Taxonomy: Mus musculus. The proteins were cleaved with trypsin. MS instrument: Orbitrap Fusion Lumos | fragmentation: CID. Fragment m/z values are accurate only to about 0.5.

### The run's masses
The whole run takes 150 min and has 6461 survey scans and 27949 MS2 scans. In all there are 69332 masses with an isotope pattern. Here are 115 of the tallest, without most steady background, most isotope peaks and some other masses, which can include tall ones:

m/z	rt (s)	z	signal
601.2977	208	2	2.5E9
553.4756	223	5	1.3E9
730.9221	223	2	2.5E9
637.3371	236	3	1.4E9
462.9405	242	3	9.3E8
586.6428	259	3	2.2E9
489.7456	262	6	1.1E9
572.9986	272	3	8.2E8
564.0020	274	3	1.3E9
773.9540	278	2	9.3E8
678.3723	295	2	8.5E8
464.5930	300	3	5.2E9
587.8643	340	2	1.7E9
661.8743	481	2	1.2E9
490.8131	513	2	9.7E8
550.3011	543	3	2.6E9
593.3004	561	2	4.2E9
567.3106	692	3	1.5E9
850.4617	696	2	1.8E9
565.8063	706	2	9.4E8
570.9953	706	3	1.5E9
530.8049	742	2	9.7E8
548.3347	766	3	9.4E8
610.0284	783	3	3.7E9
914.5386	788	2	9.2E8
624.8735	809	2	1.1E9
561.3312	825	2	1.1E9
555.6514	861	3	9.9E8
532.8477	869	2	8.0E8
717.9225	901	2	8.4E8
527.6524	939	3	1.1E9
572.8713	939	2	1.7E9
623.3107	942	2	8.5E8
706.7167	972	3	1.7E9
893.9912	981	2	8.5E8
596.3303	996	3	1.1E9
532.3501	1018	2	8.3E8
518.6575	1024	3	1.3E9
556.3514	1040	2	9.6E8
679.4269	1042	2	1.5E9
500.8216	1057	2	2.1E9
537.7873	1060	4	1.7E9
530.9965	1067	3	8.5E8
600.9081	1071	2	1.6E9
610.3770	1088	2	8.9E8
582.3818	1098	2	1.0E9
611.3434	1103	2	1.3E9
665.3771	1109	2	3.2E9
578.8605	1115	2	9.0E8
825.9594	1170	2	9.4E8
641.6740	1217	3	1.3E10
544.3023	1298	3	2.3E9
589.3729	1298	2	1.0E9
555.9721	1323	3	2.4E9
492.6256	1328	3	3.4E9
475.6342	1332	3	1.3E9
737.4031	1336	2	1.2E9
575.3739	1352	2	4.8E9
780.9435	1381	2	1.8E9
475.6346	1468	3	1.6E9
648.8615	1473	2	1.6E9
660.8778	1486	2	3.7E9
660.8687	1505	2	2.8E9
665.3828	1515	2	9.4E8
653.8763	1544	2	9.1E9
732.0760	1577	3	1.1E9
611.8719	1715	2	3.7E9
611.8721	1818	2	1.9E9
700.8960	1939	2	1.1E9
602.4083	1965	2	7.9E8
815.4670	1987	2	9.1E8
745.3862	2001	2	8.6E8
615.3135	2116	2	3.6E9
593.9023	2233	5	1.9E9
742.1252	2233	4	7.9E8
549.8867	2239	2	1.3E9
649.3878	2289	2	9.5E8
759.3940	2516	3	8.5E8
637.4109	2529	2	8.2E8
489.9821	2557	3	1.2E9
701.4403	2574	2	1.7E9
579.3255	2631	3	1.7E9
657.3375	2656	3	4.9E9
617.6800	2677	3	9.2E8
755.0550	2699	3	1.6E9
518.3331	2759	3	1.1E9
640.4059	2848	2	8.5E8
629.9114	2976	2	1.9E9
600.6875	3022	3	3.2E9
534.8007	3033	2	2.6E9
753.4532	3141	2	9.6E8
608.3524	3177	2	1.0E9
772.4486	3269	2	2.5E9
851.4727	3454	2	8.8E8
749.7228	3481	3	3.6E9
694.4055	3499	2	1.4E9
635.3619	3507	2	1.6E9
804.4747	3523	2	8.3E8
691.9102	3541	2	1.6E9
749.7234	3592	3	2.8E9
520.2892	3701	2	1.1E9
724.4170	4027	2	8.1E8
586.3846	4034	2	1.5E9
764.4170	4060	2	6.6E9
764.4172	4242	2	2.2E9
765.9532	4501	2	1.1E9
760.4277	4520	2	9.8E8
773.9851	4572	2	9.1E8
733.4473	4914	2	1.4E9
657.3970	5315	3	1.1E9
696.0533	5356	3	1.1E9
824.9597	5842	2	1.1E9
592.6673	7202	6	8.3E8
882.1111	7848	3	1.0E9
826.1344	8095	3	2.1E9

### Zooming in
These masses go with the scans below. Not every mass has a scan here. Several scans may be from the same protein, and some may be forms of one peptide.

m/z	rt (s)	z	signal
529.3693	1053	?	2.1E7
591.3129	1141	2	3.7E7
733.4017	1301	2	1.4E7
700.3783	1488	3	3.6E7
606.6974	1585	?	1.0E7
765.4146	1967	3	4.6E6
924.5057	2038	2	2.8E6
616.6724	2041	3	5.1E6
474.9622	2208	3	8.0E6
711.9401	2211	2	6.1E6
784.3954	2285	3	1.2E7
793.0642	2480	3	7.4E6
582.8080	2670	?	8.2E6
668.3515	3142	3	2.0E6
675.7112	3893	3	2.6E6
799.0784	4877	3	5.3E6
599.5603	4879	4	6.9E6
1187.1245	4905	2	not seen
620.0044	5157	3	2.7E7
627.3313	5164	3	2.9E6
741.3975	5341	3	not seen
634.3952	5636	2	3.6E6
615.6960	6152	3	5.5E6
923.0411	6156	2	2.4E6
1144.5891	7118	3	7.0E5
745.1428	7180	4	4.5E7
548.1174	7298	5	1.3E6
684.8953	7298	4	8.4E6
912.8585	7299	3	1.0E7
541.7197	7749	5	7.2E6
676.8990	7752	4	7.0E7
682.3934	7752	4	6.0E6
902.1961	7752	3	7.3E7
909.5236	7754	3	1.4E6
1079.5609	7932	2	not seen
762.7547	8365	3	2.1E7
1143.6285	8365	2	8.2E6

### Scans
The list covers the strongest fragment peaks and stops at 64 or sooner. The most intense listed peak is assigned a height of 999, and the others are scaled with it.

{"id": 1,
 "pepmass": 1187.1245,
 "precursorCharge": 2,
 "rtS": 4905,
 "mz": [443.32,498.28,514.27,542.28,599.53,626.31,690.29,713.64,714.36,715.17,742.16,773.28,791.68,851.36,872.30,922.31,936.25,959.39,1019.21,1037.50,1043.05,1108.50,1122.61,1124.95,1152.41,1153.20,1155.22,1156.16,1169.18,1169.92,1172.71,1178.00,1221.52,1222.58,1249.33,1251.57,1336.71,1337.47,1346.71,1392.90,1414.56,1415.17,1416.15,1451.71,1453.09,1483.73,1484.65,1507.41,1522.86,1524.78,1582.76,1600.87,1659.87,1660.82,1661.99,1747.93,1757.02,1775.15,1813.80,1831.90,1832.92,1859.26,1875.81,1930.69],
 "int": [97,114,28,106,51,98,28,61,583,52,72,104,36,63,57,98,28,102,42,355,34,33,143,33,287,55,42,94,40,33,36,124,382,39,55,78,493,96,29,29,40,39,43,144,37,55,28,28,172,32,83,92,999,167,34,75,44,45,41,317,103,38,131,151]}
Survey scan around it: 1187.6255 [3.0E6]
Top hit: (tmt)-NVVGDHADDVYSVFGAPILR
Estimated probability: 99%
Other possibilities: none in contention
From: Carboxylesterase 1F (Ces1f, Q91WU0)
Fragment ions: 1659.87 is y(15); 714.36 is b(5); 1336.71 is y(12); 1221.52 is y(11); 1037.50 is b(8); 1831.90 is y(17); 1152.41 is b(9); 1522.86 is y(14); 1660.82 is y(15) isotope; 1930.69 is y(18); 1451.71 is y(13); 1122.61 is y(10); 1875.81 is b(16); 1178.00 is p-H2O++; 498.28 is y(4); 542.28 is b(3); 773.28 is y(7); 1832.92 is y(17) isotope; 959.39 is y(9); 922.31 is b(7); 626.31 is y(6); 443.32 is b(2); 1600.87 is b(13); 1582.76 is b(13)-H2O; 1251.57 is b(10); 1747.93 is b(14); 851.36 is b(6); 872.30 is y(8); 1483.73 is b(12)-H2O; 715.17 is b(5) isotope; 599.53 is b(4); 1813.80 is y(17)-H2O; 1414.56 is b(11); 1222.58 is y(11) isotope; 514.27 is a(3)

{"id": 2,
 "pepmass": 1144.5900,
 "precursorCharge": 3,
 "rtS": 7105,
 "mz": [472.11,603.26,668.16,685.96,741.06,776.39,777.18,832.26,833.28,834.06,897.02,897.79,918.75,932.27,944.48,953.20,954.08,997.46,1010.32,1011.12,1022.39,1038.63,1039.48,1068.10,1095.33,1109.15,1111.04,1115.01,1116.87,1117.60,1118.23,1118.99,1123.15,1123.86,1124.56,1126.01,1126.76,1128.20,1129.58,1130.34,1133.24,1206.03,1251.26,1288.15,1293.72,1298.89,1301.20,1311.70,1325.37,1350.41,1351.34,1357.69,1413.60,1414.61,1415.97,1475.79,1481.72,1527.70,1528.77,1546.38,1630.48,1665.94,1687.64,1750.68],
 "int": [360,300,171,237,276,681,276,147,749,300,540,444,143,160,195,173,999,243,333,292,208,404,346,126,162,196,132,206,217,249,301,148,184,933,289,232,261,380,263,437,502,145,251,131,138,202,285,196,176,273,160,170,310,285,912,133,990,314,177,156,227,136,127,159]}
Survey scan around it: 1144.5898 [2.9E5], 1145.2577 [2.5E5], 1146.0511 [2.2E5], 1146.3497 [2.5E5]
Top hit: (tmt)-LAASEAATAISHQAIQILGGM(ox)GYVTEMPAER
Estimated probability: 98%
Other possibilities: none in contention
From: Short-chain specific acyl-CoA dehydrogenase, mitochondrial (Acads, Q07417)
Fragment ions: 833.28 is y(7); 776.39 is b(14)++; 897.02 is b(16)++; 1038.63 is b(19)++; 472.11 is y(4); 1010.32 is b(18)++; 1413.60 is y(13); 603.26 is y(5); 1414.61 is y(13) isotope; 741.06 is b(13)++; 997.46 is b(9)-H2O; 1109.15 is y(20)++; 944.48 is b(8); 1095.33 is y(9); 932.27 is y(8)

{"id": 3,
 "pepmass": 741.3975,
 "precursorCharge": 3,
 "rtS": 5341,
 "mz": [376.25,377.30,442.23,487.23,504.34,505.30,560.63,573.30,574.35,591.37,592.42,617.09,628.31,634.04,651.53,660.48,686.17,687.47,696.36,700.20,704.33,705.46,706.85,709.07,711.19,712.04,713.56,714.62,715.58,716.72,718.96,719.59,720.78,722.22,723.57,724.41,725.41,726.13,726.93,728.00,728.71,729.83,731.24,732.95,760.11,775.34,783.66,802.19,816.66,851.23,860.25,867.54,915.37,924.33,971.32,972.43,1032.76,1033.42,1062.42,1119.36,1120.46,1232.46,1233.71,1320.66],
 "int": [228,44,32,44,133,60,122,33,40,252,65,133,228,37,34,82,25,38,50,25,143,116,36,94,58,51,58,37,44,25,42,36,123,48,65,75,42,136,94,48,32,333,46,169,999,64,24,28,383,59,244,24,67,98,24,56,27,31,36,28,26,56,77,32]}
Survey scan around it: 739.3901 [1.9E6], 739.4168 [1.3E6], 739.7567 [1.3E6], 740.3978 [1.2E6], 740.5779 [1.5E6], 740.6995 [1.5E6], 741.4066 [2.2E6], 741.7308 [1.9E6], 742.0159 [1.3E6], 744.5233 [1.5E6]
Top hit: (tmt)-DISQEMEGLSQALSQK(tmt)
Estimated probability: 99%
Other possibilities: none in contention
From: Golgb1 protein (Golgb1, B2RWW2)
Fragment ions: 760.11 is b(12)++; 816.66 is b(13)++; 591.37 is y(3); 860.25 is b(14)++; 376.25 is y(1); 704.33 is y(4); 617.09 is b(9)++; 504.34 is y(2); 560.63 is b(8)++; 924.33 is b(15)++; 660.48 is b(10)++; 724.41 is b(11)++; 592.42 is y(3) isotope; 505.30 is y(2) isotope; 377.30 is y(1) isotope; 574.35 is y(3)-NH3; 1062.42 is b(7); 573.30 is y(3)-H2O

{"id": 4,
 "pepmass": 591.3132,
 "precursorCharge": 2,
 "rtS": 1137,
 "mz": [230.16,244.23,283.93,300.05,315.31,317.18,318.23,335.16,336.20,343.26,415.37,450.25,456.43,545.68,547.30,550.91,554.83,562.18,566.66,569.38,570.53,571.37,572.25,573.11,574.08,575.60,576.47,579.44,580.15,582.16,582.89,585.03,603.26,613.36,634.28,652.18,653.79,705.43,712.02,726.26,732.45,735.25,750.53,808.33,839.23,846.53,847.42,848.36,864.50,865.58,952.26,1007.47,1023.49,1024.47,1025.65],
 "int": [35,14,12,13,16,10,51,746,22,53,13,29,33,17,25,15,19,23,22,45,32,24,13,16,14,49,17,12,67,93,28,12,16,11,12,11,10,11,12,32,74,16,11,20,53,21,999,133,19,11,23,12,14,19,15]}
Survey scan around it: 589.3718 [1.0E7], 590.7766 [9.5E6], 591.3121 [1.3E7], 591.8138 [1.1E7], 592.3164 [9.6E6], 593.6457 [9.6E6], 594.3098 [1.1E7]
Top hit: (tmt)-LIFEDC(cam)R
Estimated probability: 98%
Other possibilities: none in contention
From: Short-chain specific acyl-CoA dehydrogenase, mitochondrial (Acads, Q07417) (or a close relative)
Fragment ions: 847.42 is b(5); 335.16 is y(2); 848.36 is b(5) isotope; 582.16 is p-H2O++; 732.45 is b(4); 839.23 is y(6); 343.26 is b(1); 318.23 is y(2)-NH3; 456.43 is b(2); 726.26 is y(5); 450.25 is y(3); 562.18 is y(4)-NH3

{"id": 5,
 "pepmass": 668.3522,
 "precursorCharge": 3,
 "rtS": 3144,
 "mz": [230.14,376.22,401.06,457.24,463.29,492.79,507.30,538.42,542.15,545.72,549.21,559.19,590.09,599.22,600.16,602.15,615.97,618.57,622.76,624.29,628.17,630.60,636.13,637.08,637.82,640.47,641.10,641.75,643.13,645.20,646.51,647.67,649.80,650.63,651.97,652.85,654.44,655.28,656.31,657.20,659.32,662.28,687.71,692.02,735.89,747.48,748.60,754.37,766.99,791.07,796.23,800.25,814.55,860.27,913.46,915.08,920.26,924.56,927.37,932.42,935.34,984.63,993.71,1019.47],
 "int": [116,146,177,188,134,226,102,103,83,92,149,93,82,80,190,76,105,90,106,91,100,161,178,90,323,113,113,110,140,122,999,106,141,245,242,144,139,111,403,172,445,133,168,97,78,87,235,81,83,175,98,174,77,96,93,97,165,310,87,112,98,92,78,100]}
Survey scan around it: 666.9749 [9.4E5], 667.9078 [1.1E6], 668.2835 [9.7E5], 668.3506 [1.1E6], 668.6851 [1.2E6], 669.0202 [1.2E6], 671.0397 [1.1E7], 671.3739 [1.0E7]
Top hit: (tmt)-EEAIQLAVEELHQQH
Estimated probability: 99%
Other possibilities: none in contention
From: Golgb1 protein (Golgb1, B2RWW2)
Fragment ions: 924.56 is b(14)++; 492.79 is b(7)++; 791.07 is y(6); 800.25 is b(5); 920.26 is y(7); 549.21 is y(4); 645.20 is y(5)-NH3; 1019.47 is y(8); 796.23 is b(12)++; 860.27 is b(13)++; 913.46 is b(6); 559.19 is b(3); 545.72 is y(9)++; 602.15 is y(10)++

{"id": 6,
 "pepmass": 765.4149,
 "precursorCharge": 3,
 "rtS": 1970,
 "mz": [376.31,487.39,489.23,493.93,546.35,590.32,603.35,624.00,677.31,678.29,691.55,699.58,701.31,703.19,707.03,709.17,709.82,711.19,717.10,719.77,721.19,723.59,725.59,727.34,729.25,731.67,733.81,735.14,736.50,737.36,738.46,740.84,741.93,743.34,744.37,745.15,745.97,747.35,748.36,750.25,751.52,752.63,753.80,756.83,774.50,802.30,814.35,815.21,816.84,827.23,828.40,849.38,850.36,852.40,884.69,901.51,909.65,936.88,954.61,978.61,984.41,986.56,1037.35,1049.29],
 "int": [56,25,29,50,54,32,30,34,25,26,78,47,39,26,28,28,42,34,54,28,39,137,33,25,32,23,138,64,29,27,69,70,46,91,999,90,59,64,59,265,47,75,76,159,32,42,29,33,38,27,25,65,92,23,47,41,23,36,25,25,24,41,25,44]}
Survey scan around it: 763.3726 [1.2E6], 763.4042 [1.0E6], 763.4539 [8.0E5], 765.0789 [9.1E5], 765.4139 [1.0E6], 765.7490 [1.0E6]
Top hit: (tmt)-EQTLISM(ox)PYHVC(cam)TLK(tmt)
Estimated probability: 99%
Other possibilities: none in contention
From: Translocation protein SEC63 homolog (Sec63, Q8VHE0)
Fragment ions: 750.25 is y(4); 723.59 is b(10)++; 849.38 is y(5); 986.56 is y(6); 901.51 is b(6); 701.31 is b(4); 590.32 is y(3); 489.23 is y(2); 814.35 is b(5)

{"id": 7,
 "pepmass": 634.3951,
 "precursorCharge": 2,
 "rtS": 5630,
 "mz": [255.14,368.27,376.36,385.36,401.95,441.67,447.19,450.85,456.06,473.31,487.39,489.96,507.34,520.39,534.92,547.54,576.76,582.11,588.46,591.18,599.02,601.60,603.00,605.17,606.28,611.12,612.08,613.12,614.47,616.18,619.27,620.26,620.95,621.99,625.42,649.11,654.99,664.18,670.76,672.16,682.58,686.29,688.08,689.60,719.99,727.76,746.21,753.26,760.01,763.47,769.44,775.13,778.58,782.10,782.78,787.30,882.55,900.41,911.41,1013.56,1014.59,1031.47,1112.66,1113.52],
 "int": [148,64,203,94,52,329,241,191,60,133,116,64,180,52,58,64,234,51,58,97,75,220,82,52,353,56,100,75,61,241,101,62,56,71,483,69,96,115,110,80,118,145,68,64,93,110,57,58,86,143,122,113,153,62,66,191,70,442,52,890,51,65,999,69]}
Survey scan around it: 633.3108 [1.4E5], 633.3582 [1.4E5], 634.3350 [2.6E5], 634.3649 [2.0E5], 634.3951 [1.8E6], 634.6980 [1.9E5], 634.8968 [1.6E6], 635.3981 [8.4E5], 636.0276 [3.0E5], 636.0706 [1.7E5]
Top hit: (tmt)-TLLETLLVH
Estimated probability: 98%
Other possibilities: none in contention
From: Protocadherin 1 (Pcdh1, Q8CFX3)
Fragment ions: 1112.66 is b(8); 1013.56 is b(7); 625.42 is p-H2O++; 900.41 is b(6); 787.30 is b(5); 255.14 is y(2); 686.29 is b(4); 769.44 is b(5)-H2O; 882.55 is b(6)-H2O; 1113.52 is b(8) isotope; 368.27 is y(3); 1014.59 is b(7) isotope

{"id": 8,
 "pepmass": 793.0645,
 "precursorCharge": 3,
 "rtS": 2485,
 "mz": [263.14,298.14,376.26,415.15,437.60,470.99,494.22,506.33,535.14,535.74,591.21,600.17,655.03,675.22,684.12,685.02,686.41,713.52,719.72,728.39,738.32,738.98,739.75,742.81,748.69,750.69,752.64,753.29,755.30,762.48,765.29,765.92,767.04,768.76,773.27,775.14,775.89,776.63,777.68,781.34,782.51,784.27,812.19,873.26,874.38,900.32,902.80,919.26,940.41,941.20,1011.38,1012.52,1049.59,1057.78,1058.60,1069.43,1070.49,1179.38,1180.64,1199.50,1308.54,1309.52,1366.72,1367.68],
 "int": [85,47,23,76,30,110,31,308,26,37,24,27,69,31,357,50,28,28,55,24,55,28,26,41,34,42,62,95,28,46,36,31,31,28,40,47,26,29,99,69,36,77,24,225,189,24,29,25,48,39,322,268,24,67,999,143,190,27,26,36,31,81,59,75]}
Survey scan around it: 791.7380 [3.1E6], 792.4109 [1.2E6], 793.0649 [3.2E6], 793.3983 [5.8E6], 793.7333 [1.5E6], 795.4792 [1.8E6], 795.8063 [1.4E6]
Top hit: (tmt)-GQPGDQQAPAEPVPFHTQPF
Estimated probability: 99%
Other possibilities: none in contention
From: Aminopeptidase B (Rnpep, Q8VCT3)
Fragment ions: 684.12 is b(5) or y(12)++; 1011.38 is b(8); 506.33 is b(8)++; 873.26 is y(7); 1069.43 is y(9); 470.99 is b(7)++; 753.29 is b(13)++; 263.14 is y(2); 415.15 is b(2); 1366.72 is y(12); 940.41 is b(7); 494.22 is b(3)-H2O; 1308.54 is b(11); 1179.38 is b(10); 812.19 is b(6)

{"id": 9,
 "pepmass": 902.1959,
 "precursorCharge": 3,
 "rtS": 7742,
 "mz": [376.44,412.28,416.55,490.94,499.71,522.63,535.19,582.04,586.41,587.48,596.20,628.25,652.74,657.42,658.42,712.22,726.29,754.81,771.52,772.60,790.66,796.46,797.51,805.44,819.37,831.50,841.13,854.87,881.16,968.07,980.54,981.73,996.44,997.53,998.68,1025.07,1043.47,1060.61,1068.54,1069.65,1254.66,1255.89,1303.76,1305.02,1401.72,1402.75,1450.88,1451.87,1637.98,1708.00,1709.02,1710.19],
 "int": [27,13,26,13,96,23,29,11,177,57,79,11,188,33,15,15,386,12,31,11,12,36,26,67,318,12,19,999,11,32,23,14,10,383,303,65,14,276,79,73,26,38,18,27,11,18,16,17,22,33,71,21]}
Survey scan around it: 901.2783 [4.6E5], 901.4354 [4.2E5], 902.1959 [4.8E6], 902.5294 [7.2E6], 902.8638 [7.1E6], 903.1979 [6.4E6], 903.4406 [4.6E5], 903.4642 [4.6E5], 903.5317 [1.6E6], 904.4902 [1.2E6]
Top hit: (tmt)-K(tmt)EDLVFIFWAPENAPLK(tmt)
Estimated probability: 99%
Other possibilities: none in contention
From: Cofilin-1 (Cfl1, P18760)
Fragment ions: 854.87 is b(10)++; 726.29 is b(8)++; 997.53 is y(7); 819.37 is b(9)++; 998.68 is y(7) isotope; 652.74 is b(7)++; 586.41 is y(3); 499.71 is y(7)++; 1068.54 is y(8); 587.48 is b(1); 657.42 is y(4); 1708.00 is b(10); 771.52 is y(5); 376.44 is y(1); 416.55 is b(3)++; 1254.66 is y(9); 980.54 is y(7)-NH3; 522.63 is b(5)++; 1303.76 is b(7); 1451.87 is b(8) isotope; 1450.88 is b(8); 658.42 is y(4) isotope; 981.73 is y(7)-NH3 isotope; 831.50 is b(3); 772.60 is y(5) isotope

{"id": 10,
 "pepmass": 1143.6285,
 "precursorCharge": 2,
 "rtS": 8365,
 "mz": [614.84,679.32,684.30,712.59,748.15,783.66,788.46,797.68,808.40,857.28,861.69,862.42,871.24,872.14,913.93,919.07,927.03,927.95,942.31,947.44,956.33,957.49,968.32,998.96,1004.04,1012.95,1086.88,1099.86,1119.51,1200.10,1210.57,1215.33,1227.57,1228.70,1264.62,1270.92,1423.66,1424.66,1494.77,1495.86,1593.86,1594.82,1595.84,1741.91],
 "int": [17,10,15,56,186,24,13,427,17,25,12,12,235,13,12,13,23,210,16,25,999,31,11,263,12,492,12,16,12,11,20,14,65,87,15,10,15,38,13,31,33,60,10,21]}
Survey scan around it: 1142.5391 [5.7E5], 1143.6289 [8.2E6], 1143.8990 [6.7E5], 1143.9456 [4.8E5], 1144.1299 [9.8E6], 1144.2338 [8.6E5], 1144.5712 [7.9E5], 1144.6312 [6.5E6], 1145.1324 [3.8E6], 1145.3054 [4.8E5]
Top hit: (tmt)-HVNVEGFSQPVAVFLGIPF
Estimated probability: 99%
Other possibilities: none in contention
From: Carboxylesterase 1F (Ces1f, Q91WU0)
Fragment ions: 956.33 is b(16)++; 1012.95 is b(17)++ or b(7); 797.68 is b(13)++; 871.24 is b(14)++; 927.95 is b(15)++; 748.15 is b(12)++; 1227.57 is b(9); 712.59 is b(11)++; 1593.86 is b(13); 1210.57 is b(9)-NH3

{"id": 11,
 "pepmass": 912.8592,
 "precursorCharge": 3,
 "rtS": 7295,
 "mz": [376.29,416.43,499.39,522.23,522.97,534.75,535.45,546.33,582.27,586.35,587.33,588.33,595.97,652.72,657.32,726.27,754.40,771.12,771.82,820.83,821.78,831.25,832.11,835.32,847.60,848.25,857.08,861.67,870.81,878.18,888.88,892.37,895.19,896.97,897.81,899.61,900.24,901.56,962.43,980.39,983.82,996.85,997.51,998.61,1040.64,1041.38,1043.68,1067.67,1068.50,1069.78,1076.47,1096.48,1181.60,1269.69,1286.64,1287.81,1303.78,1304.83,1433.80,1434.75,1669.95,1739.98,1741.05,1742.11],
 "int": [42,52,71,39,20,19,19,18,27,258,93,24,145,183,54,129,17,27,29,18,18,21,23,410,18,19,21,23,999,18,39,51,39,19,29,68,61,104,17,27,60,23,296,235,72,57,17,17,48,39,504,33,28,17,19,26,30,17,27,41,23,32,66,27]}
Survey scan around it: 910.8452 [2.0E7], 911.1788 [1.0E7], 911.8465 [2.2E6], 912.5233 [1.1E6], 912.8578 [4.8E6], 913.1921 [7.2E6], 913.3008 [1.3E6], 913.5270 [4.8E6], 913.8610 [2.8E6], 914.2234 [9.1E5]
Compared with scan 9, the neutral mass is about 31.99 Da heavier. The peaks in common include scan 9's b(7)++, b(8)++, y(1), y(3), y(4), y(7), y(7)++ and y(8). Shifted by that mass, divided by the ion's charge: that scan's b(9)++ to 835.32, b(10) to 1739.98, b(10)++ to 870.81, y(9) to 1286.64.
Top hit: (tmt)-K(tmt)EDLVFIFW(diox)APENAPLK(tmt)
Estimated probability: 90%
Other possibilities: none in contention
From: Cofilin-1 (Cfl1, P18760)
Fragment ions: 870.81 is b(10)++; 1076.47 is b(14)++; 835.32 is b(9)++; 997.51 is y(7); 586.35 is y(3); 998.61 is y(7) isotope; 652.72 is b(7)++; 595.97 is b(6)++; 726.27 is b(8)++; 1040.64 is b(13)++; 499.39 is y(7)++; 657.32 is y(4); 1068.50 is y(8); 376.29 is y(1); 522.23 is b(5)++; 1739.98 is b(10); 1303.78 is b(7); 1181.60 is b(16)++; 980.39 is y(7)-NH3; 1286.64 is y(9); 1304.83 is b(7) isotope

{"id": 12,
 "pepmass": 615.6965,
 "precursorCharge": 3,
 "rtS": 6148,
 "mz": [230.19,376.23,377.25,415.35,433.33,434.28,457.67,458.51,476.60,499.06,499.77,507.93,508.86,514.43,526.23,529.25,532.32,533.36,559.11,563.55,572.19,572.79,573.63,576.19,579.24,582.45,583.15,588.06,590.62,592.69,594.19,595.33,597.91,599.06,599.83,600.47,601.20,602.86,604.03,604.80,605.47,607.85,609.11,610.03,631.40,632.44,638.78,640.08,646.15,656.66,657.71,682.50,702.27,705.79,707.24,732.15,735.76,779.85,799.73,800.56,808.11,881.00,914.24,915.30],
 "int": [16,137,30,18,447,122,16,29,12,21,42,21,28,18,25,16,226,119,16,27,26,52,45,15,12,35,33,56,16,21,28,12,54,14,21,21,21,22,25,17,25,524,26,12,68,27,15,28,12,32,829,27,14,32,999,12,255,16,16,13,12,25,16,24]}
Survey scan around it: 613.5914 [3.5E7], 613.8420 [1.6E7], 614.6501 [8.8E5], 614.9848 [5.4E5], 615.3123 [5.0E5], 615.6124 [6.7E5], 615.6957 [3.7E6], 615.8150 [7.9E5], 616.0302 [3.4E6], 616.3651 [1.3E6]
Top hit: (tmt)-DVIEEVTQAVVGK(tmt)
Estimated probability: 90%
Other possibilities: none in contention
From: Golgb1 protein (Golgb1, B2RWW2)
Fragment ions: 707.24 is b(11)++; 657.71 is b(10)++; 607.85 is b(9)++; 433.33 is y(2); 735.76 is b(12)++; 532.32 is y(3); 376.23 is y(1); 434.28 is y(2) isotope; 631.40 is y(4); 377.25 is y(1) isotope; 632.44 is y(4) isotope

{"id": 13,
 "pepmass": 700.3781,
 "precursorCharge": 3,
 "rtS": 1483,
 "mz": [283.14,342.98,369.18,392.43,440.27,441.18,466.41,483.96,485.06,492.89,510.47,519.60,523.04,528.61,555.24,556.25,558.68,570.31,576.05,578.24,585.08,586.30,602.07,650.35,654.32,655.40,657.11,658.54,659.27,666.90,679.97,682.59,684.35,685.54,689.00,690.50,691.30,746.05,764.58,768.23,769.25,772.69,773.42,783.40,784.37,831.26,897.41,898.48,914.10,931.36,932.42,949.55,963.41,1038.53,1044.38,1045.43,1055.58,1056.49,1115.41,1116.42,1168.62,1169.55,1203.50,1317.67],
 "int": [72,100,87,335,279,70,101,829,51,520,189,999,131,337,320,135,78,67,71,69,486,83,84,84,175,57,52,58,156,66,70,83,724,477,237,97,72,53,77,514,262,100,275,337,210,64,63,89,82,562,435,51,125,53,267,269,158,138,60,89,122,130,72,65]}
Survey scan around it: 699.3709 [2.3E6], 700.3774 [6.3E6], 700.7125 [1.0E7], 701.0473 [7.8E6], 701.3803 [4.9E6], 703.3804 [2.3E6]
Top hit: (tmt)-AVAGGVVNSALYNVDAGHR
Estimated probability: 99%
Other possibilities: none in contention
From: Prohibitin 1 (Phb1, P67778)
Fragment ions: 483.96 is b(9)-H2O++; 684.35 is b(6); 931.36 is y(8); 492.89 is b(9)++; 768.23 is y(7); 585.08 is b(11)++; 783.40 is b(7); 528.61 is b(10)++; 392.43 is b(7)++; 555.24 is y(5); 440.27 is y(4); 773.42 is b(14)++; 1044.38 is y(9); 769.25 is y(7) isotope; 784.37 is b(7) isotope; 654.32 is y(6); 1055.58 is b(10); 659.27 is y(12)++; 556.25 is y(5) isotope; 523.04 is y(9)++; 963.41 is b(18)++; 1168.62 is b(11); 466.41 is y(8)++; 369.18 is y(3); 602.07 is y(11)++; 558.68 is y(10)++; 441.18 is y(4) isotope; 897.41 is b(8); 1115.41 is y(10); 655.40 is y(6) isotope; 1038.53 is b(10)-NH3

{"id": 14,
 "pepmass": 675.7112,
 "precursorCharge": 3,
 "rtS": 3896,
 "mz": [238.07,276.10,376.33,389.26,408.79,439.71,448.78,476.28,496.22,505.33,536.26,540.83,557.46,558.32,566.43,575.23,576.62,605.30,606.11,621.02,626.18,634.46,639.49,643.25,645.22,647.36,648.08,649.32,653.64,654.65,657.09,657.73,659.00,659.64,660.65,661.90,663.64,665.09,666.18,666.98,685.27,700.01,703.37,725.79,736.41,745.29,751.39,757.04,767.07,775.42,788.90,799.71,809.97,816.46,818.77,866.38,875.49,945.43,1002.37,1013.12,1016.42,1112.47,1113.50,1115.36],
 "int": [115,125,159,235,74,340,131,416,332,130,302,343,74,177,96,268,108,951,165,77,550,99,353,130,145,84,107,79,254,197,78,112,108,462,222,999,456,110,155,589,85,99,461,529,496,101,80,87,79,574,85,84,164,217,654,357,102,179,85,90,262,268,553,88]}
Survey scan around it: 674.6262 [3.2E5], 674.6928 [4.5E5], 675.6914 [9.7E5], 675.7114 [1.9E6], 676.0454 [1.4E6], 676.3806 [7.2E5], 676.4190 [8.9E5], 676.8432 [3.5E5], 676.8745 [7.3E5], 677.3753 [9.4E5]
Top hit: (tmt)-AHVEETLAEIQVSLTR
Estimated probability: 99%
Other possibilities: none in contention
From: Golgb1 protein (Golgb1, B2RWW2)
Fragment ions: 661.90 is b(10)++; 605.30 is b(9)++; 818.77 is b(13)++; 775.42 is b(12)++; 725.79 is b(11)++; 703.37 is y(6); 476.28 is y(4); 540.83 is b(8)++; 575.23 is y(5); 1016.42 is y(9); 389.26 is y(3); 816.46 is y(7); 945.43 is y(8); 558.32 is y(5)-NH3; 809.97 is b(13)-H2O++; 448.78 is b(6)++; 505.33 is b(7)++; 276.10 is y(2); 875.49 is b(14)++; 408.79 is y(7)++

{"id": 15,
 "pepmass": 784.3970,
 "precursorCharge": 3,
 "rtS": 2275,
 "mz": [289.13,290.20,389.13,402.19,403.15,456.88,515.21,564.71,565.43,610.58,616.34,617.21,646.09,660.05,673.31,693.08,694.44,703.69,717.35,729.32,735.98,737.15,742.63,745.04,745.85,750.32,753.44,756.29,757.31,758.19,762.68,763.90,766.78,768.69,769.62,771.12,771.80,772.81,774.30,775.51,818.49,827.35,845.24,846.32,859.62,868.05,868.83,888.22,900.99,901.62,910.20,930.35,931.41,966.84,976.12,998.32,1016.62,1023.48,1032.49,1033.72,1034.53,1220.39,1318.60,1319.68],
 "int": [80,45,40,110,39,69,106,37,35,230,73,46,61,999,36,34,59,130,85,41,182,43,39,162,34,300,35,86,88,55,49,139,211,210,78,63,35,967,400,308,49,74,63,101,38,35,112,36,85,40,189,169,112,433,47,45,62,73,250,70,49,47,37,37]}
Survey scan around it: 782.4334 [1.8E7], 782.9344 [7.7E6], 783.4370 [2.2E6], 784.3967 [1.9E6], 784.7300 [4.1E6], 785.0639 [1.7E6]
Top hit: (tmt)-AGEADGTVC(cam)EVSTAGTTLLNR
Estimated probability: 90%
Other possibilities: none in contention
From: Golgb1 protein (Golgb1, B2RWW2)
Fragment ions: 660.05 is b(11)++; 966.84 is b(18)-H2O++; 774.30 is y(7); 1032.49 is b(19)++; 610.58 is b(10)++; 930.35 is b(8); 745.04 is b(13)-H2O++; 703.69 is b(12)++; 868.83 is b(16)++; 931.41 is b(8) isotope; 402.19 is y(3); 515.21 is y(4); 757.31 is y(7)-NH3; 756.29 is y(7)-H2O; 717.35 is y(6); 289.13 is y(2); 827.35 is y(8)-H2O; 616.34 is y(5); 845.24 is y(8); 758.19 is y(7)-NH3 isotope; 403.15 is y(3) isotope; 1319.68 is b(11) isotope; 1318.60 is b(11); 673.31 is b(5)

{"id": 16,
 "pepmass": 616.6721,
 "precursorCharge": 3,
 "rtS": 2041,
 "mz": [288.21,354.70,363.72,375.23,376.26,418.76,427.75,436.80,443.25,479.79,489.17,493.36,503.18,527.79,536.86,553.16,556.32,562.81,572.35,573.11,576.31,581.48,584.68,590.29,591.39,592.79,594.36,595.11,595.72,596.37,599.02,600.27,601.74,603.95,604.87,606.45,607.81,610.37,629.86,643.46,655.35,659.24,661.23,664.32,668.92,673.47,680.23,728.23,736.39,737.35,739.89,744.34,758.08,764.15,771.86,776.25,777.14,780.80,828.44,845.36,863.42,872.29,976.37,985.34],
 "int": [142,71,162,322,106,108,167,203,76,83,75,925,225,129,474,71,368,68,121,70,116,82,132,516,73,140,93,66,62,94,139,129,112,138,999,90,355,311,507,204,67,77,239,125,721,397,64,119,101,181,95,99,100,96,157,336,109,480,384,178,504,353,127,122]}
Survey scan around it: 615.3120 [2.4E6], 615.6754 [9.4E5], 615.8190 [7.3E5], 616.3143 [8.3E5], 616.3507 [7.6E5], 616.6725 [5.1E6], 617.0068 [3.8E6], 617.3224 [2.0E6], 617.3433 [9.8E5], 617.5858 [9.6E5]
Top hit: (tmt)-NVLSTQLSDASQSLR
Estimated probability: 99%
Other possibilities: none in contention
From: Golgb1 protein (Golgb1, B2RWW2)
Fragment ions: 493.36 is b(7)++; 590.29 is y(5); 629.86 is b(10)++; 863.42 is y(8); 780.80 is b(13)++; 536.86 is b(8)++; 673.47 is b(11)++; 828.44 is b(14)-H2O++; 556.32 is b(3); 872.29 is b(6); 776.25 is y(7); 375.23 is y(3); 661.23 is y(6); 503.18 is y(4); 643.46 is b(4); 737.35 is b(12)++; 771.86 is b(13)-H2O++; 288.21 is y(2); 527.79 is b(8)-H2O++; 976.37 is y(9); 664.32 is b(11)-H2O++; 572.35 is y(5)-H2O; 777.14 is y(7) isotope; 376.26 is y(3) isotope; 744.34 is b(5); 594.36 is b(9)++ or y(11)-H2O++; 443.25 is b(2); 489.17 is y(9)++; 591.39 is y(5) isotope; 553.16 is y(10)++

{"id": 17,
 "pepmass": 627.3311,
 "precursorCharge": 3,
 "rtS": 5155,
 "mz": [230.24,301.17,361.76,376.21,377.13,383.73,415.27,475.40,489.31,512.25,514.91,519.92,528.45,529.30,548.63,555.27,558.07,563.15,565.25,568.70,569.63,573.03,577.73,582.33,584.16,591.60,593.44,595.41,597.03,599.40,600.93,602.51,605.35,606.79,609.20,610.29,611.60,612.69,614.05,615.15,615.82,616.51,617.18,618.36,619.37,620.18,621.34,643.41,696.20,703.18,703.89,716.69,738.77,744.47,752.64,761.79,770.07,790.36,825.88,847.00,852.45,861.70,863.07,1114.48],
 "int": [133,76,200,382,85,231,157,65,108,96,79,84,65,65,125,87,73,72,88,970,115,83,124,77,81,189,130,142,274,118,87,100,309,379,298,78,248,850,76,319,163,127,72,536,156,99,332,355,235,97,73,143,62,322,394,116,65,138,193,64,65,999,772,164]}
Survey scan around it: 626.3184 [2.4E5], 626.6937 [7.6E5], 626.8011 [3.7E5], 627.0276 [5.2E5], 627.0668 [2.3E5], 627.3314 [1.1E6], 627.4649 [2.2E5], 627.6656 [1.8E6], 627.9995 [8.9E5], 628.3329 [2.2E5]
Top hit: no peptide assigned

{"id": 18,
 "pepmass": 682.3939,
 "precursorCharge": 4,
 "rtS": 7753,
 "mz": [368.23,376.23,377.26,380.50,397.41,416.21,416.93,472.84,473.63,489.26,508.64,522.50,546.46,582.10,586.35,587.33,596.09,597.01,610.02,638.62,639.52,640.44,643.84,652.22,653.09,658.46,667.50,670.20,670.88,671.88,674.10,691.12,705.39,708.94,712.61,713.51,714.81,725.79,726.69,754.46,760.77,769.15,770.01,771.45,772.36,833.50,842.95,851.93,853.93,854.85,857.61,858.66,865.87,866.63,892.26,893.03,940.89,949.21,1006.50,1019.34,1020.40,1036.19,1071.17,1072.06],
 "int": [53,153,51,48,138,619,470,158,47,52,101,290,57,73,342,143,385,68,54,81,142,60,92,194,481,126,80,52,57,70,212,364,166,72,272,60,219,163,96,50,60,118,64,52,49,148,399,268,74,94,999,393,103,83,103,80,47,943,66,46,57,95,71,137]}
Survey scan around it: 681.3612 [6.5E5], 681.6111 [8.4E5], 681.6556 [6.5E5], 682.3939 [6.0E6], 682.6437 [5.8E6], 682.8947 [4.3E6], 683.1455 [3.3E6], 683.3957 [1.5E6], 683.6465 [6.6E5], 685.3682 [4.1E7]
Relative to scan 9, the neutral mass is about 21.98 Da heavier. The peaks in common include that scan's b(3)++, b(5)++, b(10)++, y(1), y(3) and y(5).
Top hit: (tmt)-K(tmt)EDLVFIFWAPENAPLK(tmt) plus a sodium ion in place of a proton (+21.982 Da), site not determined
Estimated probability: 90%
Other possibilities: none in contention
From: Cofilin-1 (Cfl1, P18760)
Fragment ions: 416.21 is b(3)++; 842.95 is y(12)++; 596.09 is b(6)++; 586.35 is y(3); 522.50 is b(5)++; 712.61 is y(10)++; 725.79 is b(8)++; 472.84 is b(4)++; 376.23 is y(1); 833.50 is y(12)-H2O++; 769.15 is y(11)++; 892.26 is y(13)++; 854.85 is b(10)++; 638.62 is y(9)++; 489.26 is y(2); 771.45 is y(5); 377.26 is y(1) isotope; 754.46 is y(5)-NH3

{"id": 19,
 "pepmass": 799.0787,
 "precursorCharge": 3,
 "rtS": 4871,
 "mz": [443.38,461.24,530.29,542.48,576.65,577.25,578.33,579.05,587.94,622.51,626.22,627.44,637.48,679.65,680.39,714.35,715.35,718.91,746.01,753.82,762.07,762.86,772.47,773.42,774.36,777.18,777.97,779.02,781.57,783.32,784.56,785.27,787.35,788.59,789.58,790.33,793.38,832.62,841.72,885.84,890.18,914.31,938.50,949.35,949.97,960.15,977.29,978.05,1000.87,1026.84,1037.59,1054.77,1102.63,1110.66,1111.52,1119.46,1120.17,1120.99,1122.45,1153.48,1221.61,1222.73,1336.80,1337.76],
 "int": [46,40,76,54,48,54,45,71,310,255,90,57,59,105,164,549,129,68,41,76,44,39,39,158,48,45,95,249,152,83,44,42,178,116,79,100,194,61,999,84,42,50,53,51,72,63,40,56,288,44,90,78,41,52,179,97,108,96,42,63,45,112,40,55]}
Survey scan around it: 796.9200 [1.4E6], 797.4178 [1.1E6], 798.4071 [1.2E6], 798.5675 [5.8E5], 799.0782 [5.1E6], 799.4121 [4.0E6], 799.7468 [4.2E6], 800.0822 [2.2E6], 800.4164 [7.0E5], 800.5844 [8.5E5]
Compared with scan 1, this peptide measures about 21.98 Da heavier. Shared peaks include that scan's b(2), b(3), b(5), y(6), y(7), y(10), y(11) and y(12).
Top hit: (tmt)-NVVGDHADDVYSVFGAPILR + a sodium ion in place of a proton (+21.982 Da) (site open)
Estimated probability: 90%
Other possibilities: none in contention
From: Carboxylesterase 1F (Ces1f, Q91WU0)
Fragment ions: 841.72 is y(15)++; 714.35 is b(5); 587.94 is b(9)++; 793.38 is p-H2O+++; 1111.52 is b(19)++; 773.42 is y(7); 715.35 is b(5) isotope; 626.22 is y(6); 885.84 is b(14)++; 1054.77 is b(18)++; 530.29 is b(8)++; 718.91 is b(11)++; 637.48 is b(10)++; 542.48 is b(3); 949.35 is b(16)++; 774.36 is y(7) isotope; 443.38 is b(2); 1221.61 is y(11); 1122.45 is y(10); 1336.80 is y(12)

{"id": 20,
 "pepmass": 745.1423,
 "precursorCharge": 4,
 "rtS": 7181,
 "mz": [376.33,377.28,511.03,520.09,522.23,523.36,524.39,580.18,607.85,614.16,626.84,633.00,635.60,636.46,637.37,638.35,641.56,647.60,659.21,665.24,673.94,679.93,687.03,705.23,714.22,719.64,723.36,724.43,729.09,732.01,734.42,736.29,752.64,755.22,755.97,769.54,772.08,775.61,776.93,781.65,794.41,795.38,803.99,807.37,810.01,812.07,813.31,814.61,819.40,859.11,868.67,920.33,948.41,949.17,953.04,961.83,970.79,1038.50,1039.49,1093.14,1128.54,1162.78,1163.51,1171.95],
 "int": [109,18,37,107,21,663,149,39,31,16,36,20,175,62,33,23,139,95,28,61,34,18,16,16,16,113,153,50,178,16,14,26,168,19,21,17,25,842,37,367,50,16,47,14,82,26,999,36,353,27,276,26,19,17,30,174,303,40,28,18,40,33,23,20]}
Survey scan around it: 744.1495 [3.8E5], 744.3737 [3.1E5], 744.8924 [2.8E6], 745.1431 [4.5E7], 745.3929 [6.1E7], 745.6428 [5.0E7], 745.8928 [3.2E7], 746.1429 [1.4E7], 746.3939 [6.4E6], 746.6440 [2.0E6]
Top hit: (tmt)-WC(cam)ERPEWVHLDTTPFASLFK(tmt)
Estimated probability: 99%
Other possibilities: none in contention
From: Glucose-6-phosphatase catalytic subunit 1 (G6pc1, P35576)
Fragment ions: 523.36 is y(2); 781.65 is b(17)+++; 819.40 is b(18)+++; 970.79 is b(13)++; 729.09 is b(15)+++; 961.83 is b(13)-H2O++ or b(13)-NH3++; 752.64 is b(16)+++ or y(17)-H2O+++; 723.36 is y(4); 524.39 is y(2) isotope; 376.33 is y(1); 520.09 is y(7)++; 647.60 is b(13)+++; 724.43 is y(4) isotope; 1038.50 is y(7); 1039.49 is y(7) isotope; 812.07 is b(10)++; 377.28 is y(1) isotope

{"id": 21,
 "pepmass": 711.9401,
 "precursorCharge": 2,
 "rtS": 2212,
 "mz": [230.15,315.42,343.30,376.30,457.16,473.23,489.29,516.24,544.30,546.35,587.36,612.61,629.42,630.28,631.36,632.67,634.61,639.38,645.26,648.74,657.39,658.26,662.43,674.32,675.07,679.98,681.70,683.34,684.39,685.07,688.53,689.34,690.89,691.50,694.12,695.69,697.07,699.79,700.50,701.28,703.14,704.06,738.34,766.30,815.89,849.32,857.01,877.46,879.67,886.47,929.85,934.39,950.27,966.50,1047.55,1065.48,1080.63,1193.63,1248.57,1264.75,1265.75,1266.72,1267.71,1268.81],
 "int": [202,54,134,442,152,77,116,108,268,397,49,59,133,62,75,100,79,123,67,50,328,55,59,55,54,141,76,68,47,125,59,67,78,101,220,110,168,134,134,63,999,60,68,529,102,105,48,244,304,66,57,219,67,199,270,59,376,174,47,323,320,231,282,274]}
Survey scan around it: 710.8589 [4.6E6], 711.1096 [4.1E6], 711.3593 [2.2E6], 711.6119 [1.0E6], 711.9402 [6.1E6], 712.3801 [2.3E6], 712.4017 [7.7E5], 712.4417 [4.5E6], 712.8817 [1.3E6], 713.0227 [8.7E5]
Top hit: (tmt)-LNSLGYGIK(tmt)
Estimated probability: 99%
Other possibilities: none in contention
From: Transcription termination factor 2, mitochondrial (Mterf2, Q8BKY8)
Fragment ions: 703.14 is p-H2O++; 766.30 is y(5); 376.30 is y(1); 546.35 is y(3); 1080.63 is y(8); 657.39 is b(4); 879.67 is y(6); 1047.55 is b(8); 544.30 is b(3); 877.46 is b(6); 934.39 is b(7); 966.50 is y(7); 457.16 is b(2); 343.30 is b(1); 629.42 is a(4); 639.38 is b(4)-H2O; 489.29 is y(2); 516.24 is a(3); 658.26 is b(4) isotope; 315.42 is a(1)

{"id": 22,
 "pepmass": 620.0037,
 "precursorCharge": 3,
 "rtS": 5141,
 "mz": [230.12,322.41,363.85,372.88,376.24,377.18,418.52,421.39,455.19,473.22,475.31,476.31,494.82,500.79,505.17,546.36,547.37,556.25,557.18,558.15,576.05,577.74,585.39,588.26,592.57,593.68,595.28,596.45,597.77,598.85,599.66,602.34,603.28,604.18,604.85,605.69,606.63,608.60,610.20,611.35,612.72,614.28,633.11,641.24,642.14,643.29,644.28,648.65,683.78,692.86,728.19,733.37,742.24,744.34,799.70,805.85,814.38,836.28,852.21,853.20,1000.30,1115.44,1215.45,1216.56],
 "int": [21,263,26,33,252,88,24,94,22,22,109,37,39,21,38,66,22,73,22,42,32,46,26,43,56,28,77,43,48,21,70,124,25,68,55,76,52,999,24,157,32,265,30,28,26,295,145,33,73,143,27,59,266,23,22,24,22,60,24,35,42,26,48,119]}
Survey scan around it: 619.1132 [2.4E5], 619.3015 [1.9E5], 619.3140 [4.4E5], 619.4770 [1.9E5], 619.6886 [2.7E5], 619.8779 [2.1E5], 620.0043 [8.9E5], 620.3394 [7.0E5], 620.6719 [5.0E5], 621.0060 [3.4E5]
Top hit: (tmt)-AFFPC(cam)FDTPAVK(tmt)
Estimated probability: 99%
Other possibilities: none in contention
From: Aminopeptidase B (Rnpep, Q8VCT3)
Fragment ions: 608.60 is b(8)++; 643.29 is y(4); 742.24 is b(11)++; 614.28 is p-H2O+++; 322.41 is y(4)++; 376.24 is y(1); 644.28 is y(4) isotope; 475.31 is y(2); 421.39 is y(6)-H2O++; 377.18 is y(1) isotope; 595.28 is b(3); 546.36 is y(3); 1215.45 is b(8); 476.31 is y(2) isotope; 547.37 is y(3) isotope

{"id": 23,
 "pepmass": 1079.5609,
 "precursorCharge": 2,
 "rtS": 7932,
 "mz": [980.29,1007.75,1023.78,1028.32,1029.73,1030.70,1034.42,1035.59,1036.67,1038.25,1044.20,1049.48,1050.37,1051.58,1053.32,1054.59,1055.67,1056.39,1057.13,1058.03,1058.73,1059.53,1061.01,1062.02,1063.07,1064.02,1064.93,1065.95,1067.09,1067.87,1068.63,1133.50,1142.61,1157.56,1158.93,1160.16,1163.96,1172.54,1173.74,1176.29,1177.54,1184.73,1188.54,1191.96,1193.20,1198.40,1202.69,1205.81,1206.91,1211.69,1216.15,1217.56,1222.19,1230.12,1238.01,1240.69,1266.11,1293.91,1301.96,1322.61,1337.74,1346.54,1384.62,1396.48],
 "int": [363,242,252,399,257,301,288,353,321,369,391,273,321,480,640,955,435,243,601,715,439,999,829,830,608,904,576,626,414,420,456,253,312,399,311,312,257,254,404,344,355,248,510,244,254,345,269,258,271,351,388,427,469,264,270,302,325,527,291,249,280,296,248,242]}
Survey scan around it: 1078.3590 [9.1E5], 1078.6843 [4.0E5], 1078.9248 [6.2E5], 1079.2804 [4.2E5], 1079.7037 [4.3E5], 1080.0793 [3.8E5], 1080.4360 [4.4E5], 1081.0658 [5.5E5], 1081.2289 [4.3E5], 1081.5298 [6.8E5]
Top hit: unassigned

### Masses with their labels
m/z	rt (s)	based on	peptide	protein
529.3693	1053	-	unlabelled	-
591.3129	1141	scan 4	(tmt)-LIFEDC(cam)R	Acads (or a close relative)
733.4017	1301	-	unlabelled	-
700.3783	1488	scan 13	(tmt)-AVAGGVVNSALYNVDAGHR	Phb1
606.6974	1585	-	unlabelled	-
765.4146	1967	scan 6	(tmt)-EQTLISM(ox)PYHVC(cam)TLK(tmt)	Sec63
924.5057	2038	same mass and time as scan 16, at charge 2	(tmt)-NVLSTQLSDASQSLR	Golgb1
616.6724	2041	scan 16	(tmt)-NVLSTQLSDASQSLR	Golgb1
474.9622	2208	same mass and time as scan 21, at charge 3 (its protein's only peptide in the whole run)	(tmt)-LNSLGYGIK(tmt)	Mterf2 (rests on one peptide)
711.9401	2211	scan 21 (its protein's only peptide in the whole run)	(tmt)-LNSLGYGIK(tmt)	Mterf2 (rests on one peptide)
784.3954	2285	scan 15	(tmt)-AGEADGTVC(cam)EVSTAGTTLLNR	Golgb1
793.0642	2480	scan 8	(tmt)-GQPGDQQAPAEPVPFHTQPF	Rnpep
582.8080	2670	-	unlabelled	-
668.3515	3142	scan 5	(tmt)-EEAIQLAVEELHQQH	Golgb1
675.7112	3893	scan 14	(tmt)-AHVEETLAEIQVSLTR	Golgb1
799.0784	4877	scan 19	(tmt)-NVVGDHADDVYSVFGAPILR + a sodium ion in place of a proton (+21.982 Da) (site open)	Ces1f
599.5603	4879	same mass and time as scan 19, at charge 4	(tmt)-NVVGDHADDVYSVFGAPILR with a sodium ion in place of a proton (+21.982 Da) (unlocalised)	Ces1f
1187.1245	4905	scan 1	(tmt)-NVVGDHADDVYSVFGAPILR	Ces1f
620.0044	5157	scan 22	(tmt)-AFFPC(cam)FDTPAVK(tmt)	Rnpep
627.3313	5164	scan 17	unlabelled	-
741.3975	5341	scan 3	(tmt)-DISQEMEGLSQALSQK(tmt)	Golgb1
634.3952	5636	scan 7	(tmt)-TLLETLLVH	Pcdh1
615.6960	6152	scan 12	(tmt)-DVIEEVTQAVVGK(tmt)	Golgb1
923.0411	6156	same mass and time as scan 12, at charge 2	(tmt)-DVIEEVTQAVVGK(tmt)	Golgb1
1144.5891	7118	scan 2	(tmt)-LAASEAATAISHQAIQILGGM(ox)GYVTEMPAER	Acads
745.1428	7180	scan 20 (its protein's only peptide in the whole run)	(tmt)-WC(cam)ERPEWVHLDTTPFASLFK(tmt)	G6pc1 (rests on one peptide)
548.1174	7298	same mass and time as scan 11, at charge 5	(tmt)-K(tmt)EDLVFIFW(diox)APENAPLK(tmt)	Cfl1
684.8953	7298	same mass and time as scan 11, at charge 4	(tmt)-K(tmt)EDLVFIFW(diox)APENAPLK(tmt)	Cfl1
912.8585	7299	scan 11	(tmt)-K(tmt)EDLVFIFW(diox)APENAPLK(tmt)	Cfl1
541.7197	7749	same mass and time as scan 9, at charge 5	(tmt)-K(tmt)EDLVFIFWAPENAPLK(tmt)	Cfl1
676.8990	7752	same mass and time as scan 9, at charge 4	(tmt)-K(tmt)EDLVFIFWAPENAPLK(tmt)	Cfl1
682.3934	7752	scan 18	(tmt)-K(tmt)EDLVFIFWAPENAPLK(tmt) with a sodium ion in place of a proton (+21.982 Da); the site is not settled	Cfl1
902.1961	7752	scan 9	(tmt)-K(tmt)EDLVFIFWAPENAPLK(tmt)	Cfl1
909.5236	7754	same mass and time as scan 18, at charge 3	(tmt)-K(tmt)EDLVFIFWAPENAPLK(tmt) with a sodium ion in place of a proton (+21.982 Da) (unlocalised)	Cfl1
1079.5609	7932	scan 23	unlabelled	-
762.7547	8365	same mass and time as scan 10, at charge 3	(tmt)-HVNVEGFSQPVAVFLGIPF	Ces1f
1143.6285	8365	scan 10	(tmt)-HVNVEGFSQPVAVFLGIPF	Ces1f

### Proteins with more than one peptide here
- Scans 1, 10 and 19: 2 peptides of Carboxylesterase 1F (Ces1f, Q91WU0). These scans cover residues 37-55 and 461-480 of its 561 residues.
- Scans 2 and 4: 2 peptides of Short-chain specific acyl-CoA dehydrogenase, mitochondrial (Acads, Q07417). These scans cover residues 241-247 and 350-380 of its 412 residues. 1 of the peptides could also come from a close relative.
- Scans 3, 5, 12, 14, 15 and 16: 6 peptides of Golgb1 protein (Golgb1, B2RWW2). These scans cover residues 525-545, 857-872, 1772-1784, 2141-2156, 2380-2394 and 3042-3056 of its 3238 residues.
- Scans 8 and 22: 2 peptides of Aminopeptidase B (Rnpep, Q8VCT3). These scans cover residues 96-115 and 177-188 of its 650 residues.